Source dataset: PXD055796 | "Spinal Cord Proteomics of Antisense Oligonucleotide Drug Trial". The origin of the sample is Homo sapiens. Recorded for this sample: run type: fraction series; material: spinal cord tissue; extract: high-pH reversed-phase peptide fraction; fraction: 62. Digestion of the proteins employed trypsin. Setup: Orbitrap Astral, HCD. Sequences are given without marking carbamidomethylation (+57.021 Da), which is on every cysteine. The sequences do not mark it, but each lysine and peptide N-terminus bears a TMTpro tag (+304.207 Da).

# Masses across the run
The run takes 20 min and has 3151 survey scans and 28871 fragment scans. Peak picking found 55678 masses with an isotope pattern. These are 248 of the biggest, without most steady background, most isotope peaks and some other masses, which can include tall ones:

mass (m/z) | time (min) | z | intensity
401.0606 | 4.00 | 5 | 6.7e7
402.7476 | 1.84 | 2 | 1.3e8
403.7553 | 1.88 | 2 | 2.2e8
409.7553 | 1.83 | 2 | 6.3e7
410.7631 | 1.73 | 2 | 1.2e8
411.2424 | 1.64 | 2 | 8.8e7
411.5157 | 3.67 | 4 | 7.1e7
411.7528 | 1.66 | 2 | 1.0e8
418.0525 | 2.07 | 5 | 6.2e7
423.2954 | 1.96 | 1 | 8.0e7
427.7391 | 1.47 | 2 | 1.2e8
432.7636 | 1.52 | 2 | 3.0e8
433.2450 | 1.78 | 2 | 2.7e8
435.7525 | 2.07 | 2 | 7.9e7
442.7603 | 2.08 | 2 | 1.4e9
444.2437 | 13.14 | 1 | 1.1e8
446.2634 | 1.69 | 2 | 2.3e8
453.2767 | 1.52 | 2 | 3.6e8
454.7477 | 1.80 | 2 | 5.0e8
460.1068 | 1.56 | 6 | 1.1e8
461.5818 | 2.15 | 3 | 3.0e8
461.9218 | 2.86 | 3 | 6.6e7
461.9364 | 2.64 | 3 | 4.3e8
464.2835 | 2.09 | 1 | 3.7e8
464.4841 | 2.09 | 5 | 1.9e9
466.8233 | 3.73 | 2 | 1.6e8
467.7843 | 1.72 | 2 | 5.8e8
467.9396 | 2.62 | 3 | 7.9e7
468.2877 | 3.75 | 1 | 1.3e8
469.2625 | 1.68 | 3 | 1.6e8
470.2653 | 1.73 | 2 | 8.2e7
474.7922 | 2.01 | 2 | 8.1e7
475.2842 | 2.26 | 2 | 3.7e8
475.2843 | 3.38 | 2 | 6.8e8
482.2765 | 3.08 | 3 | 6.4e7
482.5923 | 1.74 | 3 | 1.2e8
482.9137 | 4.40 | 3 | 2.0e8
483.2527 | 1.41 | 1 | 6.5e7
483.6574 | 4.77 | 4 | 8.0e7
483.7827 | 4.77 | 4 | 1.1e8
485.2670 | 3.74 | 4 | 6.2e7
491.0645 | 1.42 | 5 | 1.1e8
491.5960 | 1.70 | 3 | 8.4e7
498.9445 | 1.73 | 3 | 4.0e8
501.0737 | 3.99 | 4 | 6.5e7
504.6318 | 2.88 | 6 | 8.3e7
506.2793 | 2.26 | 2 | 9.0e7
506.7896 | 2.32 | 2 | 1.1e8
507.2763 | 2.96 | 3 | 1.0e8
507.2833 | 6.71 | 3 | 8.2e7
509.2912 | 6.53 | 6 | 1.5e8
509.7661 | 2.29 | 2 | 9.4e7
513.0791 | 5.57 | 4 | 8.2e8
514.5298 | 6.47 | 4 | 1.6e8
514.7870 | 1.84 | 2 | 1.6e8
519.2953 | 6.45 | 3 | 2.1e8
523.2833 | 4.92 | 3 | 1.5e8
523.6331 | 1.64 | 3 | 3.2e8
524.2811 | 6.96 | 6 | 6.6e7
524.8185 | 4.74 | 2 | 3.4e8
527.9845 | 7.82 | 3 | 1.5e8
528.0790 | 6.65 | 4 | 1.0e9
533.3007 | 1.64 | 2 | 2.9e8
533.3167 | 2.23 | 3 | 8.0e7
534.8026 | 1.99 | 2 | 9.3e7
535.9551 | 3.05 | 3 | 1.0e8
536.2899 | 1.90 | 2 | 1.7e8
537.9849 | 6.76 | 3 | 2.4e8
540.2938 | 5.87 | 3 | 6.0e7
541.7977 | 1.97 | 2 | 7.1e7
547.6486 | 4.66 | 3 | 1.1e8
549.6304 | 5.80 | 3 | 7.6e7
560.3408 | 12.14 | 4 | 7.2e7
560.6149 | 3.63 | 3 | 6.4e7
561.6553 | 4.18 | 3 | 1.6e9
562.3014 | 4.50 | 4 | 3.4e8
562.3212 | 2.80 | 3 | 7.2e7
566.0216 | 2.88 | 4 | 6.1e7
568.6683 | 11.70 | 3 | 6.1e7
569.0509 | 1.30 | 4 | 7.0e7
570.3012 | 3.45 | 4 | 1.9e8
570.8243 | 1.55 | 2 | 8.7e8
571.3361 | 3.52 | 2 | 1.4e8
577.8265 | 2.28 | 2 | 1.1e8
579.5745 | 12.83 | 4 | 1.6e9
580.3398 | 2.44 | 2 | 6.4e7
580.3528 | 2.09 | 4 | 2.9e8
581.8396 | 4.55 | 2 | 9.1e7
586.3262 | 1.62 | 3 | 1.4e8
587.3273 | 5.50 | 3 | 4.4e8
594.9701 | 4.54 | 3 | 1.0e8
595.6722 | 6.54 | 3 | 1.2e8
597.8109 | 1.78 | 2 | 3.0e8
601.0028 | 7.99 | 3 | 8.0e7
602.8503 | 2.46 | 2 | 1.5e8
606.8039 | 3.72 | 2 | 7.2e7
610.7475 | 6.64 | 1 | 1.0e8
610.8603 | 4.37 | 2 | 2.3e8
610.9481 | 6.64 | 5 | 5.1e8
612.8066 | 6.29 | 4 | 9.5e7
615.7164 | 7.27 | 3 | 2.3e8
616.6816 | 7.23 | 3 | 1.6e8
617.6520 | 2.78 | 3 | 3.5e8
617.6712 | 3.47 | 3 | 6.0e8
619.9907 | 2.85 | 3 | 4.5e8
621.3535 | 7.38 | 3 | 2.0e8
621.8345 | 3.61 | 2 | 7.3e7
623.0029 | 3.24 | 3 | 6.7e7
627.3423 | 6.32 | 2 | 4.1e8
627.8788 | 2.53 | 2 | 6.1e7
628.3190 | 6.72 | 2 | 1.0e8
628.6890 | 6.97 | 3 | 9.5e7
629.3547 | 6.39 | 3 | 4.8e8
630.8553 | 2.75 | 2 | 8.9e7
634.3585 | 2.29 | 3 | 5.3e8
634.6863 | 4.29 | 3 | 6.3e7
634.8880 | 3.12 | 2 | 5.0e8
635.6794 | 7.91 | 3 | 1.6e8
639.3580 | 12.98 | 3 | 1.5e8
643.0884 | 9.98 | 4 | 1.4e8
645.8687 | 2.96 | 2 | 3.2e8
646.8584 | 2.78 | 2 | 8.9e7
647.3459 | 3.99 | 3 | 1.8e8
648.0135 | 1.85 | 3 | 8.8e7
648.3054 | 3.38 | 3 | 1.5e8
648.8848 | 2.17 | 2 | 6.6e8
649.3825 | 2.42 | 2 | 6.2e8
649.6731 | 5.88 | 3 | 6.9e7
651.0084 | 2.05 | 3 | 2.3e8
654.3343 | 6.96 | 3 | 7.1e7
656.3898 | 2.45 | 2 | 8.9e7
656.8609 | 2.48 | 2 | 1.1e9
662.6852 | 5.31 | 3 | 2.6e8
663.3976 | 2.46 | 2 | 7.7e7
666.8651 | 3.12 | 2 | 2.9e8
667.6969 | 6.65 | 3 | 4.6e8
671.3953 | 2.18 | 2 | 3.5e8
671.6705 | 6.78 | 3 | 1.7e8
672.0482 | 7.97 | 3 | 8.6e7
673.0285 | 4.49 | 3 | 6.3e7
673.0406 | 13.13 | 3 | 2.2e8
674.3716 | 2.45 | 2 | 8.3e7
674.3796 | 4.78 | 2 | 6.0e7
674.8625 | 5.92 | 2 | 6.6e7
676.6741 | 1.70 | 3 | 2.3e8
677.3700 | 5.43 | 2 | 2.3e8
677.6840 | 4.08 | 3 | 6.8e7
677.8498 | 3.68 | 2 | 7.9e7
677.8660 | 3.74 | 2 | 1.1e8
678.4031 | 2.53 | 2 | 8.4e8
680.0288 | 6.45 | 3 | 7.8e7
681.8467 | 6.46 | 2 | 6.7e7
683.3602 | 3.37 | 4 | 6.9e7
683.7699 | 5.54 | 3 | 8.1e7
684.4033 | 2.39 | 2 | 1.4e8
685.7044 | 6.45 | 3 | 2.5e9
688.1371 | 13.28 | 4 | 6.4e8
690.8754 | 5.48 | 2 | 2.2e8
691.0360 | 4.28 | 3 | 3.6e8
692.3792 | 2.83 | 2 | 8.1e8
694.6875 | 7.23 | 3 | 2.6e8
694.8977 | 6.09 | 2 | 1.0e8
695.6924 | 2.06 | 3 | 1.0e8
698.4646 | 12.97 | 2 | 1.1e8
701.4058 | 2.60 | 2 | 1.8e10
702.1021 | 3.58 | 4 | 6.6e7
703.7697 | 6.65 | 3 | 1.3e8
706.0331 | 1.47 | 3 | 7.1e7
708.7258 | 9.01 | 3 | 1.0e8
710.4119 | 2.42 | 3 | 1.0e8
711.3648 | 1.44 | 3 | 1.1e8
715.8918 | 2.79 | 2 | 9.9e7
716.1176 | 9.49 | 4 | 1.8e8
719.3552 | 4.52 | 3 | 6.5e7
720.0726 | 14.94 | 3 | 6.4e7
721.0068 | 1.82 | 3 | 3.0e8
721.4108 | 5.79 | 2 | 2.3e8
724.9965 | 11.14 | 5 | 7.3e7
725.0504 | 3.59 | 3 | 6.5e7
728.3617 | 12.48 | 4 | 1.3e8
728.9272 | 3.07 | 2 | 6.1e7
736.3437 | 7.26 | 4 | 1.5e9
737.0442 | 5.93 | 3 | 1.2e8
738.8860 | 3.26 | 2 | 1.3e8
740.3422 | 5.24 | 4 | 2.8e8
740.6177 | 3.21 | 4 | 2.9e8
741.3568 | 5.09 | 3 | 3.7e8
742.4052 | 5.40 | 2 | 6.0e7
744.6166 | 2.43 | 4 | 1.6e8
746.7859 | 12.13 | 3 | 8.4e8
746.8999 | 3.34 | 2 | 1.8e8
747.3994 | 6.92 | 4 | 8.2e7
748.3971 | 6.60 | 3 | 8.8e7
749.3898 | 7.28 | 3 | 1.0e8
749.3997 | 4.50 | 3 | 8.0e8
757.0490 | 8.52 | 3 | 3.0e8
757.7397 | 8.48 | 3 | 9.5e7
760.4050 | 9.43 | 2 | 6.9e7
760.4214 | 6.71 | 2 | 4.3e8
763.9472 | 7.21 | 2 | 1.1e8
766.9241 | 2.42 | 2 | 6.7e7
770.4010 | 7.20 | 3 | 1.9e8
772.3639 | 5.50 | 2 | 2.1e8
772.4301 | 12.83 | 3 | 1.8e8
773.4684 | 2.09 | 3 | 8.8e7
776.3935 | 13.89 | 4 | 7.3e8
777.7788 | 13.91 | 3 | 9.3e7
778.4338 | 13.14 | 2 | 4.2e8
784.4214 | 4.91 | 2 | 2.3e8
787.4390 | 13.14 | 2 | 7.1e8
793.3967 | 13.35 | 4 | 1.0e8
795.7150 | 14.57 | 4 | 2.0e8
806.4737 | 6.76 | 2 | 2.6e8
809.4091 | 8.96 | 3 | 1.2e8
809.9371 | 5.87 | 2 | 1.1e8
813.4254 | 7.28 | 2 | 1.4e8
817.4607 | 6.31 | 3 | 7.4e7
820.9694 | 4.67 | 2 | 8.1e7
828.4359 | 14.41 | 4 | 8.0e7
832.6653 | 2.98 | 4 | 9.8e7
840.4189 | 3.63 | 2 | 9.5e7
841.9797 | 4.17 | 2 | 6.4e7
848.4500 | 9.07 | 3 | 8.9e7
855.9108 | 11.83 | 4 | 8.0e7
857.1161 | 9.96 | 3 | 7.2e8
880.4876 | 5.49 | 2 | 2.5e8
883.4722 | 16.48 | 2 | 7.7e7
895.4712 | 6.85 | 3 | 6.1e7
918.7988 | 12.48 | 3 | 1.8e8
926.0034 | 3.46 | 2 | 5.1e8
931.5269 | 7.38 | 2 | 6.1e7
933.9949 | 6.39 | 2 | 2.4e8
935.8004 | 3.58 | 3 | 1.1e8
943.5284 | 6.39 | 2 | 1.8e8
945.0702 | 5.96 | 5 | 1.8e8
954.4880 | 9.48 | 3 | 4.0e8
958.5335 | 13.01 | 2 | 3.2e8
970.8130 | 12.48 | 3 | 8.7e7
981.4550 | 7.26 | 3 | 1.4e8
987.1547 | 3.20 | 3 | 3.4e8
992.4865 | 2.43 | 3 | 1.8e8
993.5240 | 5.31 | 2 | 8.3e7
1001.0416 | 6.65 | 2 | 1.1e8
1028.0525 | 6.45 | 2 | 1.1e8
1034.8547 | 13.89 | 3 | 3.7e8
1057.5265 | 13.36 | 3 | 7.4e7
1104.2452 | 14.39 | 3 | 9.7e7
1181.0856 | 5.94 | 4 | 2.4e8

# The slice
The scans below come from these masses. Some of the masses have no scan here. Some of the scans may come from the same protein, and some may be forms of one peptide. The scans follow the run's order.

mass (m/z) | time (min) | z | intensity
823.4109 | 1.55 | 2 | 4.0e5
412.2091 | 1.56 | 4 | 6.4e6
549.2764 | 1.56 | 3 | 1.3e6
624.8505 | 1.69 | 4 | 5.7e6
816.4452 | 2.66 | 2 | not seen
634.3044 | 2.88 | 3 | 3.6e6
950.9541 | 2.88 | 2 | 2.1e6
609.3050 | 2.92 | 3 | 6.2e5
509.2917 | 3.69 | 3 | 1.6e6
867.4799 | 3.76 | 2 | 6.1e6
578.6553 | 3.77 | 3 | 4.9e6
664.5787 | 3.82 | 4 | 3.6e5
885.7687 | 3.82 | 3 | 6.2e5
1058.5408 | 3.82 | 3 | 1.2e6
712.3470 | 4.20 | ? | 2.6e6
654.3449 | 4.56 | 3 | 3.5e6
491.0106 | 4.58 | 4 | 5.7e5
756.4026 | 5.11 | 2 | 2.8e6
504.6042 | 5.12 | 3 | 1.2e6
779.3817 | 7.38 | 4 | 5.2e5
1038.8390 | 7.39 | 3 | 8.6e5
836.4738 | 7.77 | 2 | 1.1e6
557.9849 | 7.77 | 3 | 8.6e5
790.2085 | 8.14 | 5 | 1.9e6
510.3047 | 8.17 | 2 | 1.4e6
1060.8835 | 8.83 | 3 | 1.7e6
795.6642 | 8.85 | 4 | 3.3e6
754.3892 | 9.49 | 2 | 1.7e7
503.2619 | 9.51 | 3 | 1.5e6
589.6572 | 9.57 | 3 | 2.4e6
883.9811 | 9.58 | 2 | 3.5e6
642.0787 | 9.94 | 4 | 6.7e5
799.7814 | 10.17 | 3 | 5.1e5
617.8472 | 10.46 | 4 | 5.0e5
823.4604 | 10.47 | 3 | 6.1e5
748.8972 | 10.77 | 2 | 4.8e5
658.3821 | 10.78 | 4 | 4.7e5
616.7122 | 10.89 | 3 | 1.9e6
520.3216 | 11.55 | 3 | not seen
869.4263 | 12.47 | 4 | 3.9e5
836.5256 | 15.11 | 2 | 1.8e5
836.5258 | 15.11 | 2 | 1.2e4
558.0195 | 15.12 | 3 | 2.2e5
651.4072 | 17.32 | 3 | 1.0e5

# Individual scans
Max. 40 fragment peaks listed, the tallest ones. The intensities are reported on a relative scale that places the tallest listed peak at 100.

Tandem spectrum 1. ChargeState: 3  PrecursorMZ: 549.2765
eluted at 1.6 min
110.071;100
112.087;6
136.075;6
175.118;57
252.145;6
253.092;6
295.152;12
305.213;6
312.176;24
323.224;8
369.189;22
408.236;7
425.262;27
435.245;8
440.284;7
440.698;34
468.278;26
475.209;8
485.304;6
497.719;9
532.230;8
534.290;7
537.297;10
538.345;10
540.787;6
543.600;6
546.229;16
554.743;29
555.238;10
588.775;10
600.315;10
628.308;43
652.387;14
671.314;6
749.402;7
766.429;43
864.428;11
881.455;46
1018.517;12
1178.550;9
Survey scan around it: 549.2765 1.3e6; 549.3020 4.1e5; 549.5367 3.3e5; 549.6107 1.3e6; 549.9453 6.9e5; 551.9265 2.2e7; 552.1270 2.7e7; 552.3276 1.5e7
Best hit: YCHDNNIIHR - high
From: Peripheral plasma membrane protein CASK (CASK, O14936)
Peaks accounted for: y1 = 175.12, y2 = 312.18, y3 = 425.26, y4 = 538.35, y5 = 652.39, y6 = 766.43, y7 = 881.46, y8 = 1018.52, y9 = 1178.55, b1 = 468.28, b2 = 628.31, b4 2+ = 440.70, b5 2+ = 497.72, b6 2+ = 554.74, y2-NH3 = 295.15, y3-NH3 = 408.24, y6-NH3 = 749.40, y7-NH3 = 864.43, b6-NH3 2+ = 546.23, a1 = 440.28, a2 = 600.32, prec-NH3 3+ = 543.60, int(HD) = 253.09, immonium H = 110.07, immonium R-NH3 = 112.09, immonium Y = 136.08, tag ion = 305.21

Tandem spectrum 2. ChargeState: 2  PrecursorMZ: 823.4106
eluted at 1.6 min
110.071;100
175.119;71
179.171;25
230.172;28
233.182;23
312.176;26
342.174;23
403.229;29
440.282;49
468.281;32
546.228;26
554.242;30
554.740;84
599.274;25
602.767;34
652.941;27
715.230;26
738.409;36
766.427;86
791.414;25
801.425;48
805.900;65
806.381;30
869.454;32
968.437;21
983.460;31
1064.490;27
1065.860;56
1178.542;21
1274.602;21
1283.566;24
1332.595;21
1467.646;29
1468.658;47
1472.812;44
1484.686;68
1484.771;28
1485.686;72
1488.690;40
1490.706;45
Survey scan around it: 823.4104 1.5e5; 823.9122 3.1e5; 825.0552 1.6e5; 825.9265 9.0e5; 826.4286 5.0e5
Same neutral mass as scan 1, at another charge and at about the same time. The peaks in common include scan 1's b6 2+, y1, y2, y6 and y9.
Best hit: YCHDNNIIHR - high
From: Peripheral plasma membrane protein CASK (CASK, O14936)
Peaks accounted for: y1 = 175.12, y2 = 312.18, y6 = 766.43, y9 = 1178.54, b6 2+ = 554.74, b6-NH3 2+ = 546.23, b7-NH3 2+ = 602.77, a1 = 440.28, int(NNI) = 342.17, immonium H = 110.07

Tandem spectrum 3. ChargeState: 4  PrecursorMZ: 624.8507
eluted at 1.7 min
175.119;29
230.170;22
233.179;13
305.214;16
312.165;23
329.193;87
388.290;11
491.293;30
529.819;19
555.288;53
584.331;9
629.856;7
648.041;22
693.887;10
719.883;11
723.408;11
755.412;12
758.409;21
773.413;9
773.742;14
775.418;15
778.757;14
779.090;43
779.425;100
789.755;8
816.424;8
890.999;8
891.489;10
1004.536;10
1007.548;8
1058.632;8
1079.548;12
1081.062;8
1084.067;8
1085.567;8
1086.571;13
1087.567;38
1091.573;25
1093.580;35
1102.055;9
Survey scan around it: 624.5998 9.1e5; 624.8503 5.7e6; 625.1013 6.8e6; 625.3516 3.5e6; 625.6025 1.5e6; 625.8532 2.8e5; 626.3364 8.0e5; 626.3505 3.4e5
Best hit: KEDEGAAEAKPEPGR - high
From: Serine/threonine-protein kinase WNK2 (WNK2, Q9Y3S1)
Peaks accounted for: y1 = 175.12, y3 = 329.19, y5 = 555.29, y7 = 1058.63, y7 2+ = 529.82, y9 2+ = 629.86, y11 2+ = 693.89, y12 2+ = 758.41, b3 2+ = 491.29, b5 2+ = 584.33, b8 2+ = 719.88, b9 2+ = 755.41, b10 3+ = 648.04, b12 3+ = 723.41, y3-NH3 = 312.17, tag ion = 305.21

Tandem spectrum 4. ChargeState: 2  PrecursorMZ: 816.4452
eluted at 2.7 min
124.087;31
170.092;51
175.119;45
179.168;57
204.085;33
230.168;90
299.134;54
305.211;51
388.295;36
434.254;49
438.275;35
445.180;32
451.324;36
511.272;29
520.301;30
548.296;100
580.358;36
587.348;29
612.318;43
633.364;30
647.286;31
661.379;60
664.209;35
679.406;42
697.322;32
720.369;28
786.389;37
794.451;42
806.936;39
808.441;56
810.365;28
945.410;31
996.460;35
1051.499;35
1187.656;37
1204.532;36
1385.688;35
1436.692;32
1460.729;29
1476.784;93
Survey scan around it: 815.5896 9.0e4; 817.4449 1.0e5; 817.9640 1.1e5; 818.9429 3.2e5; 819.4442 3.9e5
Best hit: ENIYENNK - high
From: MICAL-like protein 2 (MICALL2, Q8IY33)
Peaks accounted for: y3 = 679.41, y4 = 808.44, b1 = 434.25, b2 = 548.30, b3 = 661.38, a2 = 520.30, tag ion = 305.21

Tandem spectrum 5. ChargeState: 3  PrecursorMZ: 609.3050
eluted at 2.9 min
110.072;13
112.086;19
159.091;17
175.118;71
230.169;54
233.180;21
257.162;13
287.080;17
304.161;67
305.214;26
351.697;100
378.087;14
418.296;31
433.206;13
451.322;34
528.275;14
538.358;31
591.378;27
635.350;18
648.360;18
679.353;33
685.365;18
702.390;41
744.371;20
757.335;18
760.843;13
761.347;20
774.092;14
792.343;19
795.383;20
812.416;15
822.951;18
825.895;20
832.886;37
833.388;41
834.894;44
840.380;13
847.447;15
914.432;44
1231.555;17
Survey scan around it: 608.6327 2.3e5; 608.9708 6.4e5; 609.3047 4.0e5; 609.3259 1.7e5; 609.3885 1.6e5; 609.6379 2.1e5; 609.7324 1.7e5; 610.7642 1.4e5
Best hit: LCGCVGGDLREER at M+1 - high
From: Malonate--CoA ligase ACSF3, mitochondrial (ACSF3, Q4G176)
Peaks accounted for: y1 = 175.12, y2 = 304.16, y3 = 433.21, y5 = 702.39, y5 2+ = 351.70, b1 = 418.30, b3 = 635.35, b4 = 795.38, b12 2+ = 825.90, y5-NH3 = 685.37, y8-NH3 = 914.43, int(CGC) = 378.09, int(LREE) = 528.28, immonium R-NH3 = 112.09, tag ion = 305.21

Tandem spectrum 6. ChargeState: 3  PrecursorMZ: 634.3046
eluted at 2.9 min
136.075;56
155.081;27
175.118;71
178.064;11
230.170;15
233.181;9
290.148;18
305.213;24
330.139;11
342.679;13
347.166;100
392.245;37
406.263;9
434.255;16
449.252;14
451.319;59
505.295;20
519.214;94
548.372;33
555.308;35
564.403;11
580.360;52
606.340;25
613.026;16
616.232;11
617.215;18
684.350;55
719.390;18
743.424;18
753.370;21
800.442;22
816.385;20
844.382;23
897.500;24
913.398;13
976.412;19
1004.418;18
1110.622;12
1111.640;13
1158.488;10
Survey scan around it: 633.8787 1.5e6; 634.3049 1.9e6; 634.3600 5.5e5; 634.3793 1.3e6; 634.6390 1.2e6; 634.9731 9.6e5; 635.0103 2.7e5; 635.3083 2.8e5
Best hit: SYECCPGYEK - high
From: Transforming growth factor-beta-induced protein ig-h3 (TGFBI, Q15582)
Peaks accounted for: y1 = 451.32, y2 = 580.36, y3 = 743.42, y4 = 800.44, y5 = 897.50, y5 2+ = 449.25, b1 = 392.25, b2 = 555.31, b3 = 684.35, b4 = 844.38, b5 = 1004.42, b7 = 1158.49, a4 = 816.39, a5 = 976.41, immonium Y = 136.08, tag ion = 305.21

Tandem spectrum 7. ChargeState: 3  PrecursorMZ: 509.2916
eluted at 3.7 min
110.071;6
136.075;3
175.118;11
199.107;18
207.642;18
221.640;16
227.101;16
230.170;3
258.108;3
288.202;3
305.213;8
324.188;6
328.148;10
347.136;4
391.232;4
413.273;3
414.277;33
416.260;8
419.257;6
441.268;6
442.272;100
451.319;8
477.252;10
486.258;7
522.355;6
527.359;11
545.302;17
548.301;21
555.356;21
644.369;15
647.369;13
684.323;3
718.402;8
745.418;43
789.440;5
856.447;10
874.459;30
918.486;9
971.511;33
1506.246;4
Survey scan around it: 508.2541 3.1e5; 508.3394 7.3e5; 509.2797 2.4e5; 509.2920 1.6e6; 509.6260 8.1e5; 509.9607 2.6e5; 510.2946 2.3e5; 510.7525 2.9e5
Best hit: HLPETVEQLR - high
From: Peripheral plasma membrane protein CASK (CASK, O14936)
Peaks accounted for: y1 = 175.12, y2 = 288.20, y3 = 416.26, y4 = 545.30, y5 = 644.37, y6 = 745.42, y7 = 874.46, y8 = 971.51, y8 2+ = 486.26, b1 = 442.27, b1 2+ = 221.64, b2 = 555.36, b4 2+ = 391.23, y7-H2O = 856.45, y8-H2O 2+ = 477.25, a1 = 414.28, a2 = 527.36, int(PE-CO) = 199.11, int(PE) = 227.10, int(EQ) = 258.11, int(PET) = 328.15, immonium H = 110.07, tag ion = 305.21

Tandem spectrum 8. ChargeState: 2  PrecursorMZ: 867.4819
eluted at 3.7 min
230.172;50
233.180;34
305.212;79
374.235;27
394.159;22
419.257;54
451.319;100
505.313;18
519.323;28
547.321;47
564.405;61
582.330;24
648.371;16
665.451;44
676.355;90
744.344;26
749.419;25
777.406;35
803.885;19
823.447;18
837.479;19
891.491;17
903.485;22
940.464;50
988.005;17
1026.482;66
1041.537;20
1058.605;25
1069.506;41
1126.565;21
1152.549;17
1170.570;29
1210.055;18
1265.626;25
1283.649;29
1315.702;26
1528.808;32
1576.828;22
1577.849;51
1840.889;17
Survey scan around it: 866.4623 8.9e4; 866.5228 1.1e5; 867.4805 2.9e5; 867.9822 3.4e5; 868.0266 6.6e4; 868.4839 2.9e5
Best hit: NQETYETLK - high
From: High affinity immunoglobulin epsilon receptor subunit gamma (FCER1G, P30273)
Peaks accounted for: y1 = 451.32, y2 = 564.41, y3 = 665.45, y6 = 1058.61, y8 = 1315.70, b1 = 419.26, b2 = 547.32, b3 = 676.36, b4 = 777.41, b5 = 940.46, b6 = 1069.51, b7 = 1170.57, b8 = 1283.65, b7-H2O = 1152.55, b8-H2O = 1265.63, a2 = 519.32, a3 = 648.37, int(ETY) = 394.16, tag ion = 305.21

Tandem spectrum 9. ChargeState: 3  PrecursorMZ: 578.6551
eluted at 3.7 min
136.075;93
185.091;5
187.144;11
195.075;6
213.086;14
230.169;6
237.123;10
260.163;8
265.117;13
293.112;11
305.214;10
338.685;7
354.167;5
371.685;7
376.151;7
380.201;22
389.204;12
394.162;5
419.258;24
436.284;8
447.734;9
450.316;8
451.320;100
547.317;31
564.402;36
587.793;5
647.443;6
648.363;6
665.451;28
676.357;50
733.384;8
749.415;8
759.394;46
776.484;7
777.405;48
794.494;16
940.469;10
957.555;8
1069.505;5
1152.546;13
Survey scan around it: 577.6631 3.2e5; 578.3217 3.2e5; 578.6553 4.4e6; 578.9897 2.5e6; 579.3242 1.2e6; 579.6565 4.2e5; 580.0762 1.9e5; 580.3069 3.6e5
Same neutral mass as scan 8, in a different charge state and at about the same time. Shared peaks include that scan's b2, b3, b4, b5, b6, y1, y2 and y3.
Best hit: NQETYETLK - high
From: High affinity immunoglobulin epsilon receptor subunit gamma (FCER1G, P30273)
Peaks accounted for: y1 = 451.32, y2 = 564.40, y3 = 665.45, y4 = 794.49, y5 = 957.56, b1 = 419.26, b2 = 547.32, b3 = 676.36, b4 = 777.41, b5 = 940.47, b6 = 1069.51, y3-H2O = 647.44, y4-H2O = 776.48, b4-H2O = 759.39, b7-H2O = 1152.55, a3 = 648.36, a4 = 749.42, int(TY-CO) = 237.12, int(TY) = 265.12, int(YE) = 293.11, int(ETY-H2O) = 376.15, int(ETY) = 394.16, immonium Y = 136.08, tag ion = 305.21

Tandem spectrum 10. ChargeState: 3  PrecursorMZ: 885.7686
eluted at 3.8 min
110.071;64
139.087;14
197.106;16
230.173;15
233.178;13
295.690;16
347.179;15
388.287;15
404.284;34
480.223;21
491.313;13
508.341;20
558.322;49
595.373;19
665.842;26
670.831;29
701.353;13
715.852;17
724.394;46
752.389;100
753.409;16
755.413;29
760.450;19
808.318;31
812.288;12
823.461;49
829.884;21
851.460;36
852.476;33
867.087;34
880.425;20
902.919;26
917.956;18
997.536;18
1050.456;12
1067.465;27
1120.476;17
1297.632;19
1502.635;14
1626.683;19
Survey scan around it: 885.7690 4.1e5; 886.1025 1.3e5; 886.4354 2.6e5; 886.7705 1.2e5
Best hit: VSTCVPGESHANDLECSGK - high
From: Delta and Notch-like epidermal growth factor-related receptor (DNER, Q8NFT8)
Peaks accounted for: y2 = 508.34, y3 = 595.37, y4 = 755.41, y6 = 997.54, y9 = 1297.63, y14 2+ = 902.92, b1 = 404.28, b2 = 491.31, b4 = 752.39, b5 = 851.46, b13 2+ = 829.88, b10-H2O 2+ = 670.83, a4 = 724.39, a5 = 823.46, immonium H = 110.07

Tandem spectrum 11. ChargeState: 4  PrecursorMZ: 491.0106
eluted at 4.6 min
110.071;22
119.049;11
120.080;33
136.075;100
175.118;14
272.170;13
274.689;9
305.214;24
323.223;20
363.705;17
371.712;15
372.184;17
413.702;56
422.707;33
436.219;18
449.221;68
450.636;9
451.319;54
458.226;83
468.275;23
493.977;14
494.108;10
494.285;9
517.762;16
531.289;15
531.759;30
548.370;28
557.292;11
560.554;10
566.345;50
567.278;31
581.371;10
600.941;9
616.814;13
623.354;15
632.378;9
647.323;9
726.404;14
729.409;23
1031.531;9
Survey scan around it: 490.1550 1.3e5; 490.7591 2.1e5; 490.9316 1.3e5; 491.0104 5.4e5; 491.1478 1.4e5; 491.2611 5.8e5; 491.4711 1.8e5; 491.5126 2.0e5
Best hit: DHGETAFAVYDK - high
From: Tenascin (TNC, P24821)
Peaks accounted for: y1 = 451.32, y2 = 566.35, y3 = 729.41, b2 = 557.29, b4 2+ = 372.18, b5 2+ = 422.71, b6 2+ = 458.23, b7 2+ = 531.76, b8 2+ = 567.28, b9 2+ = 616.81, b5-H2O 2+ = 413.70, b6-H2O 2+ = 449.22, immonium H = 110.07, immonium F = 120.08, immonium Y = 136.08, tag ion = 305.21

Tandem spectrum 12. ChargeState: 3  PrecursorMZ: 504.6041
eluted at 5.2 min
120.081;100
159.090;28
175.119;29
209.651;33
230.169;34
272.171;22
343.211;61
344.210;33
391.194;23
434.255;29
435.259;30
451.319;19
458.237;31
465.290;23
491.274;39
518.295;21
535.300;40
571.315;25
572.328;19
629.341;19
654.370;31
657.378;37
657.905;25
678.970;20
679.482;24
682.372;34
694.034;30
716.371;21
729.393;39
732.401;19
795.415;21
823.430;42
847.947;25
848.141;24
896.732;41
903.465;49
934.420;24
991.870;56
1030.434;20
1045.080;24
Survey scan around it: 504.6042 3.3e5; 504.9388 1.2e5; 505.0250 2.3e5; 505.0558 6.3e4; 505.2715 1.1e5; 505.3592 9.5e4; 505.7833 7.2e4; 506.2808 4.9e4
Best hit: ETFTTGLDAPR - high
From: Tenascin (TNC, P24821)
Peaks accounted for: y1 = 175.12, y2 = 272.17, y3 = 343.21, y4 = 458.24, y5 = 571.32, y7 = 729.39, b1 = 434.26, b2 = 535.30, b3 = 682.37, a3 = 654.37, immonium F = 120.08

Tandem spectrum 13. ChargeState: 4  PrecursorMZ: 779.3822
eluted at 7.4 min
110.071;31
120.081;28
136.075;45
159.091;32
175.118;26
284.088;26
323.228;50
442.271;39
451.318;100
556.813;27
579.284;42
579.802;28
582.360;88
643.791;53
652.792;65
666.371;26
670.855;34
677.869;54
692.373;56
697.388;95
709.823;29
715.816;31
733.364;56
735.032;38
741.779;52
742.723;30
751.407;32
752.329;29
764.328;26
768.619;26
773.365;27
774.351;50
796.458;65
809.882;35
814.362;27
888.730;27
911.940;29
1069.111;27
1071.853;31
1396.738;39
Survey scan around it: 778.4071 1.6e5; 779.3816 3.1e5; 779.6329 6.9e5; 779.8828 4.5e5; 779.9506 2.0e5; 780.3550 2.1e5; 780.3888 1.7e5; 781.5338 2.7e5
Best hit: HTQENCETWGVNGETGTLVDMK - fairly high
From: T-complex protein 1 subunit gamma (CCT3, P49368)
Peaks accounted for: y1 = 451.32, y2 = 582.36, y3 = 697.39, y4 = 796.46, y10 2+ = 677.87, b1 = 442.27, b8 2+ = 652.79, b10 2+ = 774.35, b8-H2O 2+ = 643.79, immonium H = 110.07, immonium W = 159.09

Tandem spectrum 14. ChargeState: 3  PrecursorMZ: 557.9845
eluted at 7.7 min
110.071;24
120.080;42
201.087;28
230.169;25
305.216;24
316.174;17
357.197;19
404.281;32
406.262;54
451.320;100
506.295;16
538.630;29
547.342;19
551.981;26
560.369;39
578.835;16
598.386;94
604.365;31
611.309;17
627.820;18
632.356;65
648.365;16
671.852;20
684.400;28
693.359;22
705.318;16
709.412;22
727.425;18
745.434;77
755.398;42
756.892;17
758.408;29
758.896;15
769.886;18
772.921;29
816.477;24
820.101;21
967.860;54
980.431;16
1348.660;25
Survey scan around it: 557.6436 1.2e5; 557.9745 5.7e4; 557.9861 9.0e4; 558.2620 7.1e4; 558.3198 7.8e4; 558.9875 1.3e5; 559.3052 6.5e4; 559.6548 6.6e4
Best hit: TPELAEEFK - high
From: E3 SUMO-protein ligase RanBP2 (RANBP2, P49792) (or a close relative)
Peaks accounted for: y1 = 451.32, y2 = 598.39, y3 = 727.43, b1 = 406.26, b3 = 632.36, b4 = 745.43, b5 = 816.48, y3-H2O = 709.41, a3 = 604.37, prec-H2O 3+ = 551.98, int(AE) = 201.09, immonium F = 120.08, tag ion = 305.22

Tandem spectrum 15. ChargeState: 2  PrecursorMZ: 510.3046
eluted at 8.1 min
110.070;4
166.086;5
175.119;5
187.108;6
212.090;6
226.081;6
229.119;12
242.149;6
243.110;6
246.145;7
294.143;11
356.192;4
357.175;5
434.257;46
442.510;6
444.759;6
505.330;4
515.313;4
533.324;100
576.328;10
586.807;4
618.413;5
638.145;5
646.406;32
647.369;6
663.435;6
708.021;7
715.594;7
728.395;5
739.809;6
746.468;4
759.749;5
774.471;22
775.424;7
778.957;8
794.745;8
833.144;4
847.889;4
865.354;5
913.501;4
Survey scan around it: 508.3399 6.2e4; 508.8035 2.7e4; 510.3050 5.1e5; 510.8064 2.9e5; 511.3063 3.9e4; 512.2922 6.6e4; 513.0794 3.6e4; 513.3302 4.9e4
Best hit: unidentified

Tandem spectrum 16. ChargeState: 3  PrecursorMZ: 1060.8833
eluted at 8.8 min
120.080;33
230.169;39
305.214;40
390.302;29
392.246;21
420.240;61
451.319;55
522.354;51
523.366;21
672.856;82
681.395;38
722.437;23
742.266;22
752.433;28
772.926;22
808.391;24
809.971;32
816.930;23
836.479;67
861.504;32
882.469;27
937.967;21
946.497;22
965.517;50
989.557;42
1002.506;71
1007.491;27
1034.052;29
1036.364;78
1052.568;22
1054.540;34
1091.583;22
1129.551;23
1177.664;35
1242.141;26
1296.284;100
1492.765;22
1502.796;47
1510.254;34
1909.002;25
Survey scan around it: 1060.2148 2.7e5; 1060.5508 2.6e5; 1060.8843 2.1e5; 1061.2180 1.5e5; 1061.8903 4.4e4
Best hit: DIFAMDDKSENEPIENEAAK at M+2 - high
From: Succinate--CoA ligase [GDP-forming] subunit beta, mitochondrial (SUCLG2, Q96I99)
Peaks accounted for: y1 = 451.32, y2 = 522.35, y4 = 722.44, y5 = 836.48, y6 = 965.52, y13 2+ = 1034.05, y14 2+ = 1091.58, b1 = 420.24, b5 = 882.47, b8 2+ = 772.93, b11 2+ = 937.97, b12 2+ = 1002.51, a1 = 392.25, prec-NH3 3+ = 1054.54, immonium F = 120.08, tag ion = 305.21

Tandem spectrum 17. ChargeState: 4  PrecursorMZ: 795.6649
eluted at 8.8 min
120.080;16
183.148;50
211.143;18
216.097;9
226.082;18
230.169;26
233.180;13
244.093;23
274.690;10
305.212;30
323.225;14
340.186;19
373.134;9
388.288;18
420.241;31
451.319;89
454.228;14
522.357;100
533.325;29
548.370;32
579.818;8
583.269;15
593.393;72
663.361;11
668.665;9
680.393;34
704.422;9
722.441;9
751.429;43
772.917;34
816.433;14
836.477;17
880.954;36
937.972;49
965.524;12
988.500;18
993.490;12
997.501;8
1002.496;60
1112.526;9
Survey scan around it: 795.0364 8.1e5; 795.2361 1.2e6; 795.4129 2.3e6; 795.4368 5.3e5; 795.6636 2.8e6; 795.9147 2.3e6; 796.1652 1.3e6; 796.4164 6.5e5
Best hit: DIFAMDDKSENEPIENEAAK at M+1 - high
From: Succinate--CoA ligase [GDP-forming] subunit beta, mitochondrial (SUCLG2, Q96I99)
Peaks accounted for: y1 = 451.32, y2 = 522.36, y3 = 593.39, y4 = 722.44, y5 = 836.48, y6 = 965.52, b1 = 420.24, b2 = 533.33, b3 = 680.39, b4 = 751.43, b6 = 997.50, b7 = 1112.53, b8 2+ = 772.92, b9 2+ = 816.43, b10 2+ = 880.95, b11 2+ = 937.97, b12 2+ = 1002.50, y4-H2O = 704.42, y8-NH3 2+ = 579.82, b12-H2O 2+ = 993.49, int(PI-CO) = 183.15, int(PI) = 211.14, int(EN-CO) = 216.10, int(EN-H2O) = 226.08, int(EN) = 244.09, int(EPI) = 340.19, int(ENE) = 373.13, int(NEPI) = 454.23, int(PIENE) = 583.27, int(DDK) = 663.36, immonium F = 120.08, tag ion = 305.21

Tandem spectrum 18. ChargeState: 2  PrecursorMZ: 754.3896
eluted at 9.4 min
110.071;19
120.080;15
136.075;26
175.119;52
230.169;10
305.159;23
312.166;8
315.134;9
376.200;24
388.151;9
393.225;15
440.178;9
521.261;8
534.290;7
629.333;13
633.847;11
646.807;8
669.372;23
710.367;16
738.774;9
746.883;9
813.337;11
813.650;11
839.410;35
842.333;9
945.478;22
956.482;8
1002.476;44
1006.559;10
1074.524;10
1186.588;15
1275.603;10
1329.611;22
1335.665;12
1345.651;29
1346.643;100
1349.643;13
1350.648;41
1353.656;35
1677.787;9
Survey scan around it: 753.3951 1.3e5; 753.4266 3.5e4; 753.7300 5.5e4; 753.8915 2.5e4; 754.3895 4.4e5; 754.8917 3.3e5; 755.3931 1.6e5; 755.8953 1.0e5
Best hit: EEFEYIAFR - high
From: Endoplasmic reticulum junction formation protein lunapark (LNPK, Q9C0E8)
Peaks accounted for: y1 = 175.12, y3 = 393.23, y5 = 669.37, y7 = 945.48, y8 = 1074.52, b3 = 710.37, b4 = 839.41, b5 = 1002.48, b7 = 1186.59, y2-NH3 = 305.16, y3-NH3 = 376.20, int(FEY) = 440.18, immonium F = 120.08, immonium Y = 136.08

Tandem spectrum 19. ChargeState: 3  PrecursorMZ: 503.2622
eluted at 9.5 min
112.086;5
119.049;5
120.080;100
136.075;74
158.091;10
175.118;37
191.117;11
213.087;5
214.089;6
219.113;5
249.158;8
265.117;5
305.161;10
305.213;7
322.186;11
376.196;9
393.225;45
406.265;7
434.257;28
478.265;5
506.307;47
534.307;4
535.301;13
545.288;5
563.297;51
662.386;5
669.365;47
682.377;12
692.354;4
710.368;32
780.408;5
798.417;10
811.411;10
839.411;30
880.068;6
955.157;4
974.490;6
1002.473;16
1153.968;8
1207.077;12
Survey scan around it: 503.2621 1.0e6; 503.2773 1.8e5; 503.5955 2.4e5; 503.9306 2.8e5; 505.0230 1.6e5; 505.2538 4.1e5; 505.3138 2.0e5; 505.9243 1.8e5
The same neutral mass as scan 18, in a different charge state and at about the same time. The peaks in common include that scan's b3, b4, b5, y1, y3 and y5.
Best hit: EEFEYIAFR - high
From: Endoplasmic reticulum junction formation protein lunapark (LNPK, Q9C0E8)
Peaks accounted for: y1 = 175.12, y2 = 322.19, y3 = 393.23, y4 = 506.31, y5 = 669.37, y6 = 798.42, b1 = 434.26, b2 = 563.30, b3 = 710.37, b4 = 839.41, b5 = 1002.47, y1-NH3 = 158.09, y2-NH3 = 305.16, y3-NH3 = 376.20, y6-H2O = 780.41, b2-H2O = 545.29, b3-H2O = 692.35, a1 = 406.27, a2 = 535.30, a3 = 682.38, a4 = 811.41, int(AF-CO) = 191.12, int(AF) = 219.11, immonium R-NH3 = 112.09, immonium F = 120.08, immonium Y = 136.08, tag ion = 305.21

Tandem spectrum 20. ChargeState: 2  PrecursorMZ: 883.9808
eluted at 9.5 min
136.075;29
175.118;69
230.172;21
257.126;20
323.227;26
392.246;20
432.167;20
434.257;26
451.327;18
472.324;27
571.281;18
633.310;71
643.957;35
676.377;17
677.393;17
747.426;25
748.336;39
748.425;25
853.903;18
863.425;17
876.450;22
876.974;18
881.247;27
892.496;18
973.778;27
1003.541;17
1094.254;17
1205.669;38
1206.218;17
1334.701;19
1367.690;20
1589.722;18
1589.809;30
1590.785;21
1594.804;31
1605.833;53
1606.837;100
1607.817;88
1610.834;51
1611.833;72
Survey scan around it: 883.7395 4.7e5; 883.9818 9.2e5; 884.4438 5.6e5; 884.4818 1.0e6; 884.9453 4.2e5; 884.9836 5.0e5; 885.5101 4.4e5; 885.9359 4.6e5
Best hit: EELAQQYEAILR - high
From: Synaptic vesicle glycoprotein 2A (SV2A, Q7L0J3)
Peaks accounted for: y1 = 175.12, y4 = 472.32, y7 = 892.50, b1 = 434.26, b3 = 676.38, b4 = 747.43, b6 = 1003.54, immonium Y = 136.08

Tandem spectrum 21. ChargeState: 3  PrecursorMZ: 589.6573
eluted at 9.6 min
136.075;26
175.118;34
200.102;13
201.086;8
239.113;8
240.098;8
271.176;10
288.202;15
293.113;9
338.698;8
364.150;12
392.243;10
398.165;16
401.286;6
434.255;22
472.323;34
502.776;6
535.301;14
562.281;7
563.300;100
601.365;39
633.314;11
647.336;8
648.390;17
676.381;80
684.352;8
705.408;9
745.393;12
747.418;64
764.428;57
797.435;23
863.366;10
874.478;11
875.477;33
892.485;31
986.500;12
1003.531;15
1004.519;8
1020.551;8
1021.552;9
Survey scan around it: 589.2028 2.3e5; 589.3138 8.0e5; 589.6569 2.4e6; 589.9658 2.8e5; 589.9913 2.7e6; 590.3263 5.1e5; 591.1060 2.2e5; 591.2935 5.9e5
The same neutral mass as scan 20, in a different charge state and at about the same time. Recurring here: scan 20's b1, b3, b4, b6, y1, y4 and y7.
Best hit: EELAQQYEAILR - high
From: Synaptic vesicle glycoprotein 2A (SV2A, Q7L0J3)
Peaks accounted for: y1 = 175.12, y2 = 288.20, y3 = 401.29, y4 = 472.32, y5 = 601.37, y6 = 764.43, y7 = 892.49, y8 = 1020.55, b1 = 434.26, b2 = 563.30, b3 = 676.38, b4 = 747.42, b5 = 875.48, b6 = 1003.53, y2-NH3 = 271.18, y7-H2O = 874.48, b6-NH3 = 986.50, a2 = 535.30, a3 = 648.39, int(AQ) = 200.10, int(EA) = 201.09, int(YE) = 293.11, int(YEA) = 364.15, immonium Y = 136.08, y8 iso1 = 1021.55

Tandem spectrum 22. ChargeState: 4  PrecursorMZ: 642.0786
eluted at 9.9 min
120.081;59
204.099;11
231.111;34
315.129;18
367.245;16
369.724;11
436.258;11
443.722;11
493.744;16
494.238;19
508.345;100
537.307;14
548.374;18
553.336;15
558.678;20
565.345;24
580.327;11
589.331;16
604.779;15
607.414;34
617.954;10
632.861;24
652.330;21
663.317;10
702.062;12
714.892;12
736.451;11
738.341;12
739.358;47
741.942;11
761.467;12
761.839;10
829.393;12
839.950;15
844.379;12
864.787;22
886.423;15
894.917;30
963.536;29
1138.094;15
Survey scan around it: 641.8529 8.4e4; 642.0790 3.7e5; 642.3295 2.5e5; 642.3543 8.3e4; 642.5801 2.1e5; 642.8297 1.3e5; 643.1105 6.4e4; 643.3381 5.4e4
Best hit: MTDSFTEQADQVTAEVGK - fairly high
From: Dihydropteridine reductase (QDPR, P09417)
Peaks accounted for: y2 = 508.35, y3 = 607.41, y4 = 736.45, b1 = 436.26, b2 = 537.31, b3 = 652.33, b4 = 739.36, b5 = 886.42, int(QAD) = 315.13, immonium F = 120.08

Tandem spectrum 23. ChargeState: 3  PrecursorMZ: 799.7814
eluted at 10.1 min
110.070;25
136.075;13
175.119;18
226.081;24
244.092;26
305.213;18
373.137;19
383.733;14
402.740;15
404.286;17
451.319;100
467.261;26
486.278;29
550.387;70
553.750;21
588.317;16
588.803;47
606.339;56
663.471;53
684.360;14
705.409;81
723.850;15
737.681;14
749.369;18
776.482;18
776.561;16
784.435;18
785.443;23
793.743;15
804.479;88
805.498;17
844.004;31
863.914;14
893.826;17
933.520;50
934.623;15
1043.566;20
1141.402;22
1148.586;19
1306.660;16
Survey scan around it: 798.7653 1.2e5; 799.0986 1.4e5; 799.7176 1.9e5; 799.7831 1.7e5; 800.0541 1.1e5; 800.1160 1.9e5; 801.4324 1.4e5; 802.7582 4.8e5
Best hit: SVDVVENEEASASIIVK - high
From: Dihydropteridine reductase (QDPR, P09417)
Peaks accounted for: y1 = 451.32, y2 = 550.39, y3 = 663.47, y4 = 776.56, y6 = 934.62, b3 = 606.34, b4 = 705.41, b5 = 804.48, b6 = 933.52, a5 = 776.48, int(EN-H2O) = 226.08, int(EN) = 244.09, int(ENE) = 373.14, tag ion = 305.21

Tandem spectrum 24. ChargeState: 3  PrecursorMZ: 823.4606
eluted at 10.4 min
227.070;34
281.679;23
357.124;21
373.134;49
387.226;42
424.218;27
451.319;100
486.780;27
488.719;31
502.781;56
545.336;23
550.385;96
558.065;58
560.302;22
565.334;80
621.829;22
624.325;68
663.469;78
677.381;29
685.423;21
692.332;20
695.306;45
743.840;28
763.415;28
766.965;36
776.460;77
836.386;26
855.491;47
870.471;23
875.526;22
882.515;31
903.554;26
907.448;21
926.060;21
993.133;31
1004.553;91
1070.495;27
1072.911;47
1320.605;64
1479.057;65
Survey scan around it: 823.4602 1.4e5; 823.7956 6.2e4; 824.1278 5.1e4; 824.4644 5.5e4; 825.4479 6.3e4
Against scan 23, the neutral mass is about 71.04 Da heavier. Recurring here: scan 23's y1, y2 and y3. Moved by the same mass: scan 23's b3 to 677.38 (b4 here), b4 to 776.46 (b5 here), b5 to 875.53 (b6 here), b6 to 1004.55 (b7 here).
Best hit: ASVDVVENEEASASIIVK - fairly high
From: Dihydropteridine reductase (QDPR, P09417)
Peaks accounted for: y1 = 451.32, y2 = 550.39, y3 = 663.47, b4 = 677.38, b5 = 776.46, b6 = 875.53, b7 = 1004.55, int(ENE) = 373.13

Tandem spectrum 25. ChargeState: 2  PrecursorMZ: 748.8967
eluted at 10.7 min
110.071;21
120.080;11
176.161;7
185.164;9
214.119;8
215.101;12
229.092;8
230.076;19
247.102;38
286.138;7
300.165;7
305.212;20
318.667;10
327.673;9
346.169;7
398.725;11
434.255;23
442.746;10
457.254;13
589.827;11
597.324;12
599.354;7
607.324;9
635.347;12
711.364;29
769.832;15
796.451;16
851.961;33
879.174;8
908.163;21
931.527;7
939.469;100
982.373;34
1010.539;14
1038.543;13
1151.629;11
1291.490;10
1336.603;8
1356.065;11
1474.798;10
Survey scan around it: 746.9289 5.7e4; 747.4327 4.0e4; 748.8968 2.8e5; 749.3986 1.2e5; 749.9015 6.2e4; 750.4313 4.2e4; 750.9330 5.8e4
Best hit: EYGGLDVLVNN - high
From: Carbonyl reductase [NADPH] 1 (CBR1, P16152)
Peaks accounted for: y2 = 247.10, y3 = 346.17, b1 = 434.26, b2 = 597.32, b4 = 711.36, b6 = 939.47, b7 = 1038.54, b8 = 1151.63, y2-H2O = 229.09, y2-NH3 = 230.08, int(GLD) = 286.14, tag ion = 305.21

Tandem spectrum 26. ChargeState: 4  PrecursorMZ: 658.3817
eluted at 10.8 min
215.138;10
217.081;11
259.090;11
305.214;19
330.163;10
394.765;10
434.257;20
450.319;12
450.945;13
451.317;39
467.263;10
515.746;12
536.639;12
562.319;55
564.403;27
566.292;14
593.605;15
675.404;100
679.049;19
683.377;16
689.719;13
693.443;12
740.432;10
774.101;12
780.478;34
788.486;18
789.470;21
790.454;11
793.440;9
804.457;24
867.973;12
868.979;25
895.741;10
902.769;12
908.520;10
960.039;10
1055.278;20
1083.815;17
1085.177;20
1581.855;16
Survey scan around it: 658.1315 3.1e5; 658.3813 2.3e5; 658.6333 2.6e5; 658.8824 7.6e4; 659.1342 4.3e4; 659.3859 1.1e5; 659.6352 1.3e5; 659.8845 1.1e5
Best hit: EQLLEKEEEISELK at M+1 - high
From: Liprin-alpha-2 (PPFIA2, O75334)
Peaks accounted for: y1 = 451.32, y2 = 564.40, y3 = 693.44, y4 = 780.48, b1 = 434.26, b2 = 562.32, b3 = 675.40, b4 = 788.49, b8 2+ = 804.46, b9 2+ = 868.98, b11-H2O 2+ = 960.04, int(SE) = 217.08, int(EE) = 259.09, int(EIS) = 330.16, tag ion = 305.21

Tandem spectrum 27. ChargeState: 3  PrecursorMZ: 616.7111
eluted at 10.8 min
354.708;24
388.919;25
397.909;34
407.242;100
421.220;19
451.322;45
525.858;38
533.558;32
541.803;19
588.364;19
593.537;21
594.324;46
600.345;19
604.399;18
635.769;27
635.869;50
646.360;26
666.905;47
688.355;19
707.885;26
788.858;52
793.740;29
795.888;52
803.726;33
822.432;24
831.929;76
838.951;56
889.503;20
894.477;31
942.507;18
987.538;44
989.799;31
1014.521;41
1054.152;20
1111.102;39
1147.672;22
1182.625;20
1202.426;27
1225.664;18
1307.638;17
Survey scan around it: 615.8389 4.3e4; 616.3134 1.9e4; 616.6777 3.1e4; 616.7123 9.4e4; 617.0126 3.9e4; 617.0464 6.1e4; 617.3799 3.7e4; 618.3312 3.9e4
Best hit: unassigned

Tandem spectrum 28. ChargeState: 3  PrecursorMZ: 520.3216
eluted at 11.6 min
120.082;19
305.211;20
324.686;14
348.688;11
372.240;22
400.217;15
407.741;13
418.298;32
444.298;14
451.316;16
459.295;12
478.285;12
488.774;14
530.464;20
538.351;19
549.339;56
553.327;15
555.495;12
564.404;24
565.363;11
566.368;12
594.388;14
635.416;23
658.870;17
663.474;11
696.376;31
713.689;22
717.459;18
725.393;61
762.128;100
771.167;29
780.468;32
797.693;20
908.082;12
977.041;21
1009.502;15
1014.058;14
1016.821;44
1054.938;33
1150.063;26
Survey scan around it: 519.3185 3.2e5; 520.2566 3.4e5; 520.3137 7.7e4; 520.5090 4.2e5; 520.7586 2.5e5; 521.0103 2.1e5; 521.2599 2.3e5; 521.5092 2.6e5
Best hit: IMM[Oxidation]LSVLK - high
From: UDP-glucose:glycoprotein glucosyltransferase 1 (UGGT1, Q9NYU2)
Peaks accounted for: y1 = 451.32, y2 = 564.40, y3 = 663.47, b1 = 418.30, b2 = 549.34, b3 = 696.38

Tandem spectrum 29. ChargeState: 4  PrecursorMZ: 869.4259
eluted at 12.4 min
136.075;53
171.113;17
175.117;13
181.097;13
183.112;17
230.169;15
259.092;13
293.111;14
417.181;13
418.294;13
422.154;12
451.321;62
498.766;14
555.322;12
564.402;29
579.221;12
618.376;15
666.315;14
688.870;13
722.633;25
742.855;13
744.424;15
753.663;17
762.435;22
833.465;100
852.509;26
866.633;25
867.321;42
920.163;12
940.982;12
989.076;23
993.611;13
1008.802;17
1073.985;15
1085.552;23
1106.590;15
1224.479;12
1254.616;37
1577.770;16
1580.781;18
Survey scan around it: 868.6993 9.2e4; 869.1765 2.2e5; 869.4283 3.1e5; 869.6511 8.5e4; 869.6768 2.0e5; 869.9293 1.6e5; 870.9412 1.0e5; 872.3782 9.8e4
Best hit: LAEGSAYEEVPTSMMYSENDISNSIK at M+1 - fairly high
From: 1-phosphatidylinositol 4,5-bisphosphate phosphodiesterase gamma-1 (PLCG1, P19174)
Peaks accounted for: y1 = 451.32, y2 = 564.40, y5 = 852.51, b1 = 418.29, b3 = 618.38, b5 = 762.44, b6 = 833.47, b9 = 1254.62, b5-H2O = 744.42, int(EE) = 259.09, int(YE) = 293.11, int(PTSM) = 417.18, int(YEE) = 422.15, immonium Y = 136.08

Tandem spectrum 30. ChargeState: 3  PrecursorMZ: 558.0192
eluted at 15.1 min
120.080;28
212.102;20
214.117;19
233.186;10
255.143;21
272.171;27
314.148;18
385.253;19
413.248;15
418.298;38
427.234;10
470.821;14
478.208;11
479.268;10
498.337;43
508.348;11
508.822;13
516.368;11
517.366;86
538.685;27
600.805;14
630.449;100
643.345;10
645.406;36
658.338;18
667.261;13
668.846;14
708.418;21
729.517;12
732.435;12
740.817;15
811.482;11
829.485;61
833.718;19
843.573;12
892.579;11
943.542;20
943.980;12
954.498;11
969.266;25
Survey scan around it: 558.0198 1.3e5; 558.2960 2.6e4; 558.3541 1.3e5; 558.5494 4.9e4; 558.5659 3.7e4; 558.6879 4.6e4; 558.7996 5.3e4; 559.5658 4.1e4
Best hit: LVLVNPSFLLPR - high
From: Cullin-associated NEDD8-dissociated protein 2 (CAND2, O75155)
Peaks accounted for: y2 = 272.17, y3 = 385.25, y4 = 498.34, y5 = 645.41, y6 = 732.44, y7 = 829.49, y8 = 943.54, b1 = 418.30, b2 = 517.37, b3 = 630.45, b4 = 729.52, b5 = 843.57, y2-NH3 = 255.14, y7-H2O = 811.48, int(NP) = 212.10, int(VN) = 214.12, immonium F = 120.08

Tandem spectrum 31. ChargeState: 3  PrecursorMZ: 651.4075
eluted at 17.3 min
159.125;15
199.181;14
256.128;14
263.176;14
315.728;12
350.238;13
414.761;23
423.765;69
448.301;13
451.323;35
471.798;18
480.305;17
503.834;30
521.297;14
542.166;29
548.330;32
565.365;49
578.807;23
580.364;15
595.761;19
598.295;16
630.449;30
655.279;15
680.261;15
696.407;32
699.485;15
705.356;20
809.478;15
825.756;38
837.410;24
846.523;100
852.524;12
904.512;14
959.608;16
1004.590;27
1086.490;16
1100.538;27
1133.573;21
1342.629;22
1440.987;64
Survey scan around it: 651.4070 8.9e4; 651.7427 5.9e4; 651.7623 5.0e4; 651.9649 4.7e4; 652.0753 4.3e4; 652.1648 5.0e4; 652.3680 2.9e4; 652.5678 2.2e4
Best hit: LVLSELLAIMNK - high
From: Integrator complex subunit 2 (INTS2, Q9H0H0)
Peaks accounted for: y1 = 451.32, y2 = 565.37, y3 = 696.41, y4 = 809.48, b3 = 630.45, b5 = 846.52, b6 = 959.61, y2-NH3 = 548.33, b4-H2O = 699.49

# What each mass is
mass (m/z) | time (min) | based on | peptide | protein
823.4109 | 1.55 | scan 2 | YCHDNNIIHR | CASK
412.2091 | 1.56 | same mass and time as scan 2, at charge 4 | YCHDNNIIHR | CASK
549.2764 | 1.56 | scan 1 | YCHDNNIIHR | CASK
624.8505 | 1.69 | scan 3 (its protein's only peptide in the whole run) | KEDEGAAEAKPEPGR | WNK2 (rests on one peptide)
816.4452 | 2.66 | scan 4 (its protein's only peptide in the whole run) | ENIYENNK | MICALL2 (rests on one peptide)
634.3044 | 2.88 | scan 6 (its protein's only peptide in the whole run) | SYECCPGYEK | TGFBI (rests on one peptide)
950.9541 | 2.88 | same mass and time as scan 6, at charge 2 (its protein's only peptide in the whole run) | SYECCPGYEK | TGFBI (rests on one peptide)
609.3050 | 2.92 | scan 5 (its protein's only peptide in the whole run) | LCGCVGGDLREER at M+1 | ACSF3 (rests on one peptide)
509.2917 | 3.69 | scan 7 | HLPETVEQLR | CASK
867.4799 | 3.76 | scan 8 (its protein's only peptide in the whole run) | NQETYETLK | FCER1G (rests on one peptide)
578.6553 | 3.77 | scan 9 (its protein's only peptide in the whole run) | NQETYETLK | FCER1G (rests on one peptide)
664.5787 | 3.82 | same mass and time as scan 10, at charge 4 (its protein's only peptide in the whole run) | VSTCVPGESHANDLECSGK | DNER (rests on one peptide)
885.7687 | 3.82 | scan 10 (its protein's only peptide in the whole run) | VSTCVPGESHANDLECSGK | DNER (rests on one peptide)
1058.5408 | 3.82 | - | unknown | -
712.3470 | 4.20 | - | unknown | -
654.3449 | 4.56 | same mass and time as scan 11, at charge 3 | DHGETAFAVYDK | TNC
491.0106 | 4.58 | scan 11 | DHGETAFAVYDK | TNC
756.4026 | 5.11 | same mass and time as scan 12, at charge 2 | ETFTTGLDAPR | TNC
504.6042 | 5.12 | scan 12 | ETFTTGLDAPR | TNC
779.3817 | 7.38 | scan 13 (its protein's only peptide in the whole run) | HTQENCETWGVNGETGTLVDMK | CCT3 (rests on one peptide)
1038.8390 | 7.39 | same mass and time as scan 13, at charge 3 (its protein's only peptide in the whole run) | HTQENCETWGVNGETGTLVDMK | CCT3 (rests on one peptide)
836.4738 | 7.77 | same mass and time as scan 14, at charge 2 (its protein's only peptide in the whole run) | TPELAEEFK | RANBP2 (or a close relative) (rests on one peptide)
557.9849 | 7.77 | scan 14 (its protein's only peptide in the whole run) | TPELAEEFK | RANBP2 (or a close relative) (rests on one peptide)
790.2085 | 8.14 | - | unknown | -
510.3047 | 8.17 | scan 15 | unknown | -
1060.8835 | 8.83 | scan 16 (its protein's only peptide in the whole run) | DIFAMDDKSENEPIENEAAK at M+2 | SUCLG2 (rests on one peptide)
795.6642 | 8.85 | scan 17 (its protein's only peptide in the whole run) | DIFAMDDKSENEPIENEAAK at M+1 | SUCLG2 (rests on one peptide)
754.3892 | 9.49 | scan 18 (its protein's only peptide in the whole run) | EEFEYIAFR | LNPK (rests on one peptide)
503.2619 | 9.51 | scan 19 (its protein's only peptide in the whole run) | EEFEYIAFR | LNPK (rests on one peptide)
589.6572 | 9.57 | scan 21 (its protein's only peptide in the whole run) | EELAQQYEAILR | SV2A (rests on one peptide)
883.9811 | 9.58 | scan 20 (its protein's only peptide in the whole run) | EELAQQYEAILR | SV2A (rests on one peptide)
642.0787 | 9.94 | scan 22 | MTDSFTEQADQVTAEVGK | QDPR
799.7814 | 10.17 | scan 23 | SVDVVENEEASASIIVK | QDPR
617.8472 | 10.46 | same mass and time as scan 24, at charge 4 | ASVDVVENEEASASIIVK | QDPR
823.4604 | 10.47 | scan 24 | ASVDVVENEEASASIIVK | QDPR
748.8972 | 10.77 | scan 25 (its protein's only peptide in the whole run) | EYGGLDVLVNN | CBR1 (rests on one peptide)
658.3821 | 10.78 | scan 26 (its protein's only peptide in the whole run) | EQLLEKEEEISELK at M+1 | PPFIA2 (rests on one peptide)
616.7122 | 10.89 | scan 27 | unknown | -
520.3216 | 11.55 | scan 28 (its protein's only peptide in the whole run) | IMM[Oxidation]LSVLK | UGGT1 (rests on one peptide)
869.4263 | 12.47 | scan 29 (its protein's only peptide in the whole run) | LAEGSAYEEVPTSMMYSENDISNSIK at M+1 | PLCG1 (rests on one peptide)
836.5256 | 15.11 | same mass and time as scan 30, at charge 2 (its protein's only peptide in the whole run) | LVLVNPSFLLPR | CAND2 (rests on one peptide)
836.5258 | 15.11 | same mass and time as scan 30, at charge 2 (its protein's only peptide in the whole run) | LVLVNPSFLLPR | CAND2 (rests on one peptide)
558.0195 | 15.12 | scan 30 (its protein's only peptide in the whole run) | LVLVNPSFLLPR | CAND2 (rests on one peptide)
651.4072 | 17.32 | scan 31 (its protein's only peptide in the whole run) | LVLSELLAIMNK | INTS2 (rests on one peptide)

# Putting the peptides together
- Scans 1, 2 and 7: 2 peptides of Peripheral plasma membrane protein CASK (CASK, O14936). These scans cover residues 131-140 and 287-296 of its 926 residues.
- Scans 11 and 12: 2 peptides of Tenascin (TNC, P24821). These scans cover residues 887-897 and 2078-2089 of its 2201 residues.
- Scans 22, 23 and 24: 3 peptides of Dihydropteridine reductase (QDPR, P09417). These scans cover residues 38-73 of its 244 residues.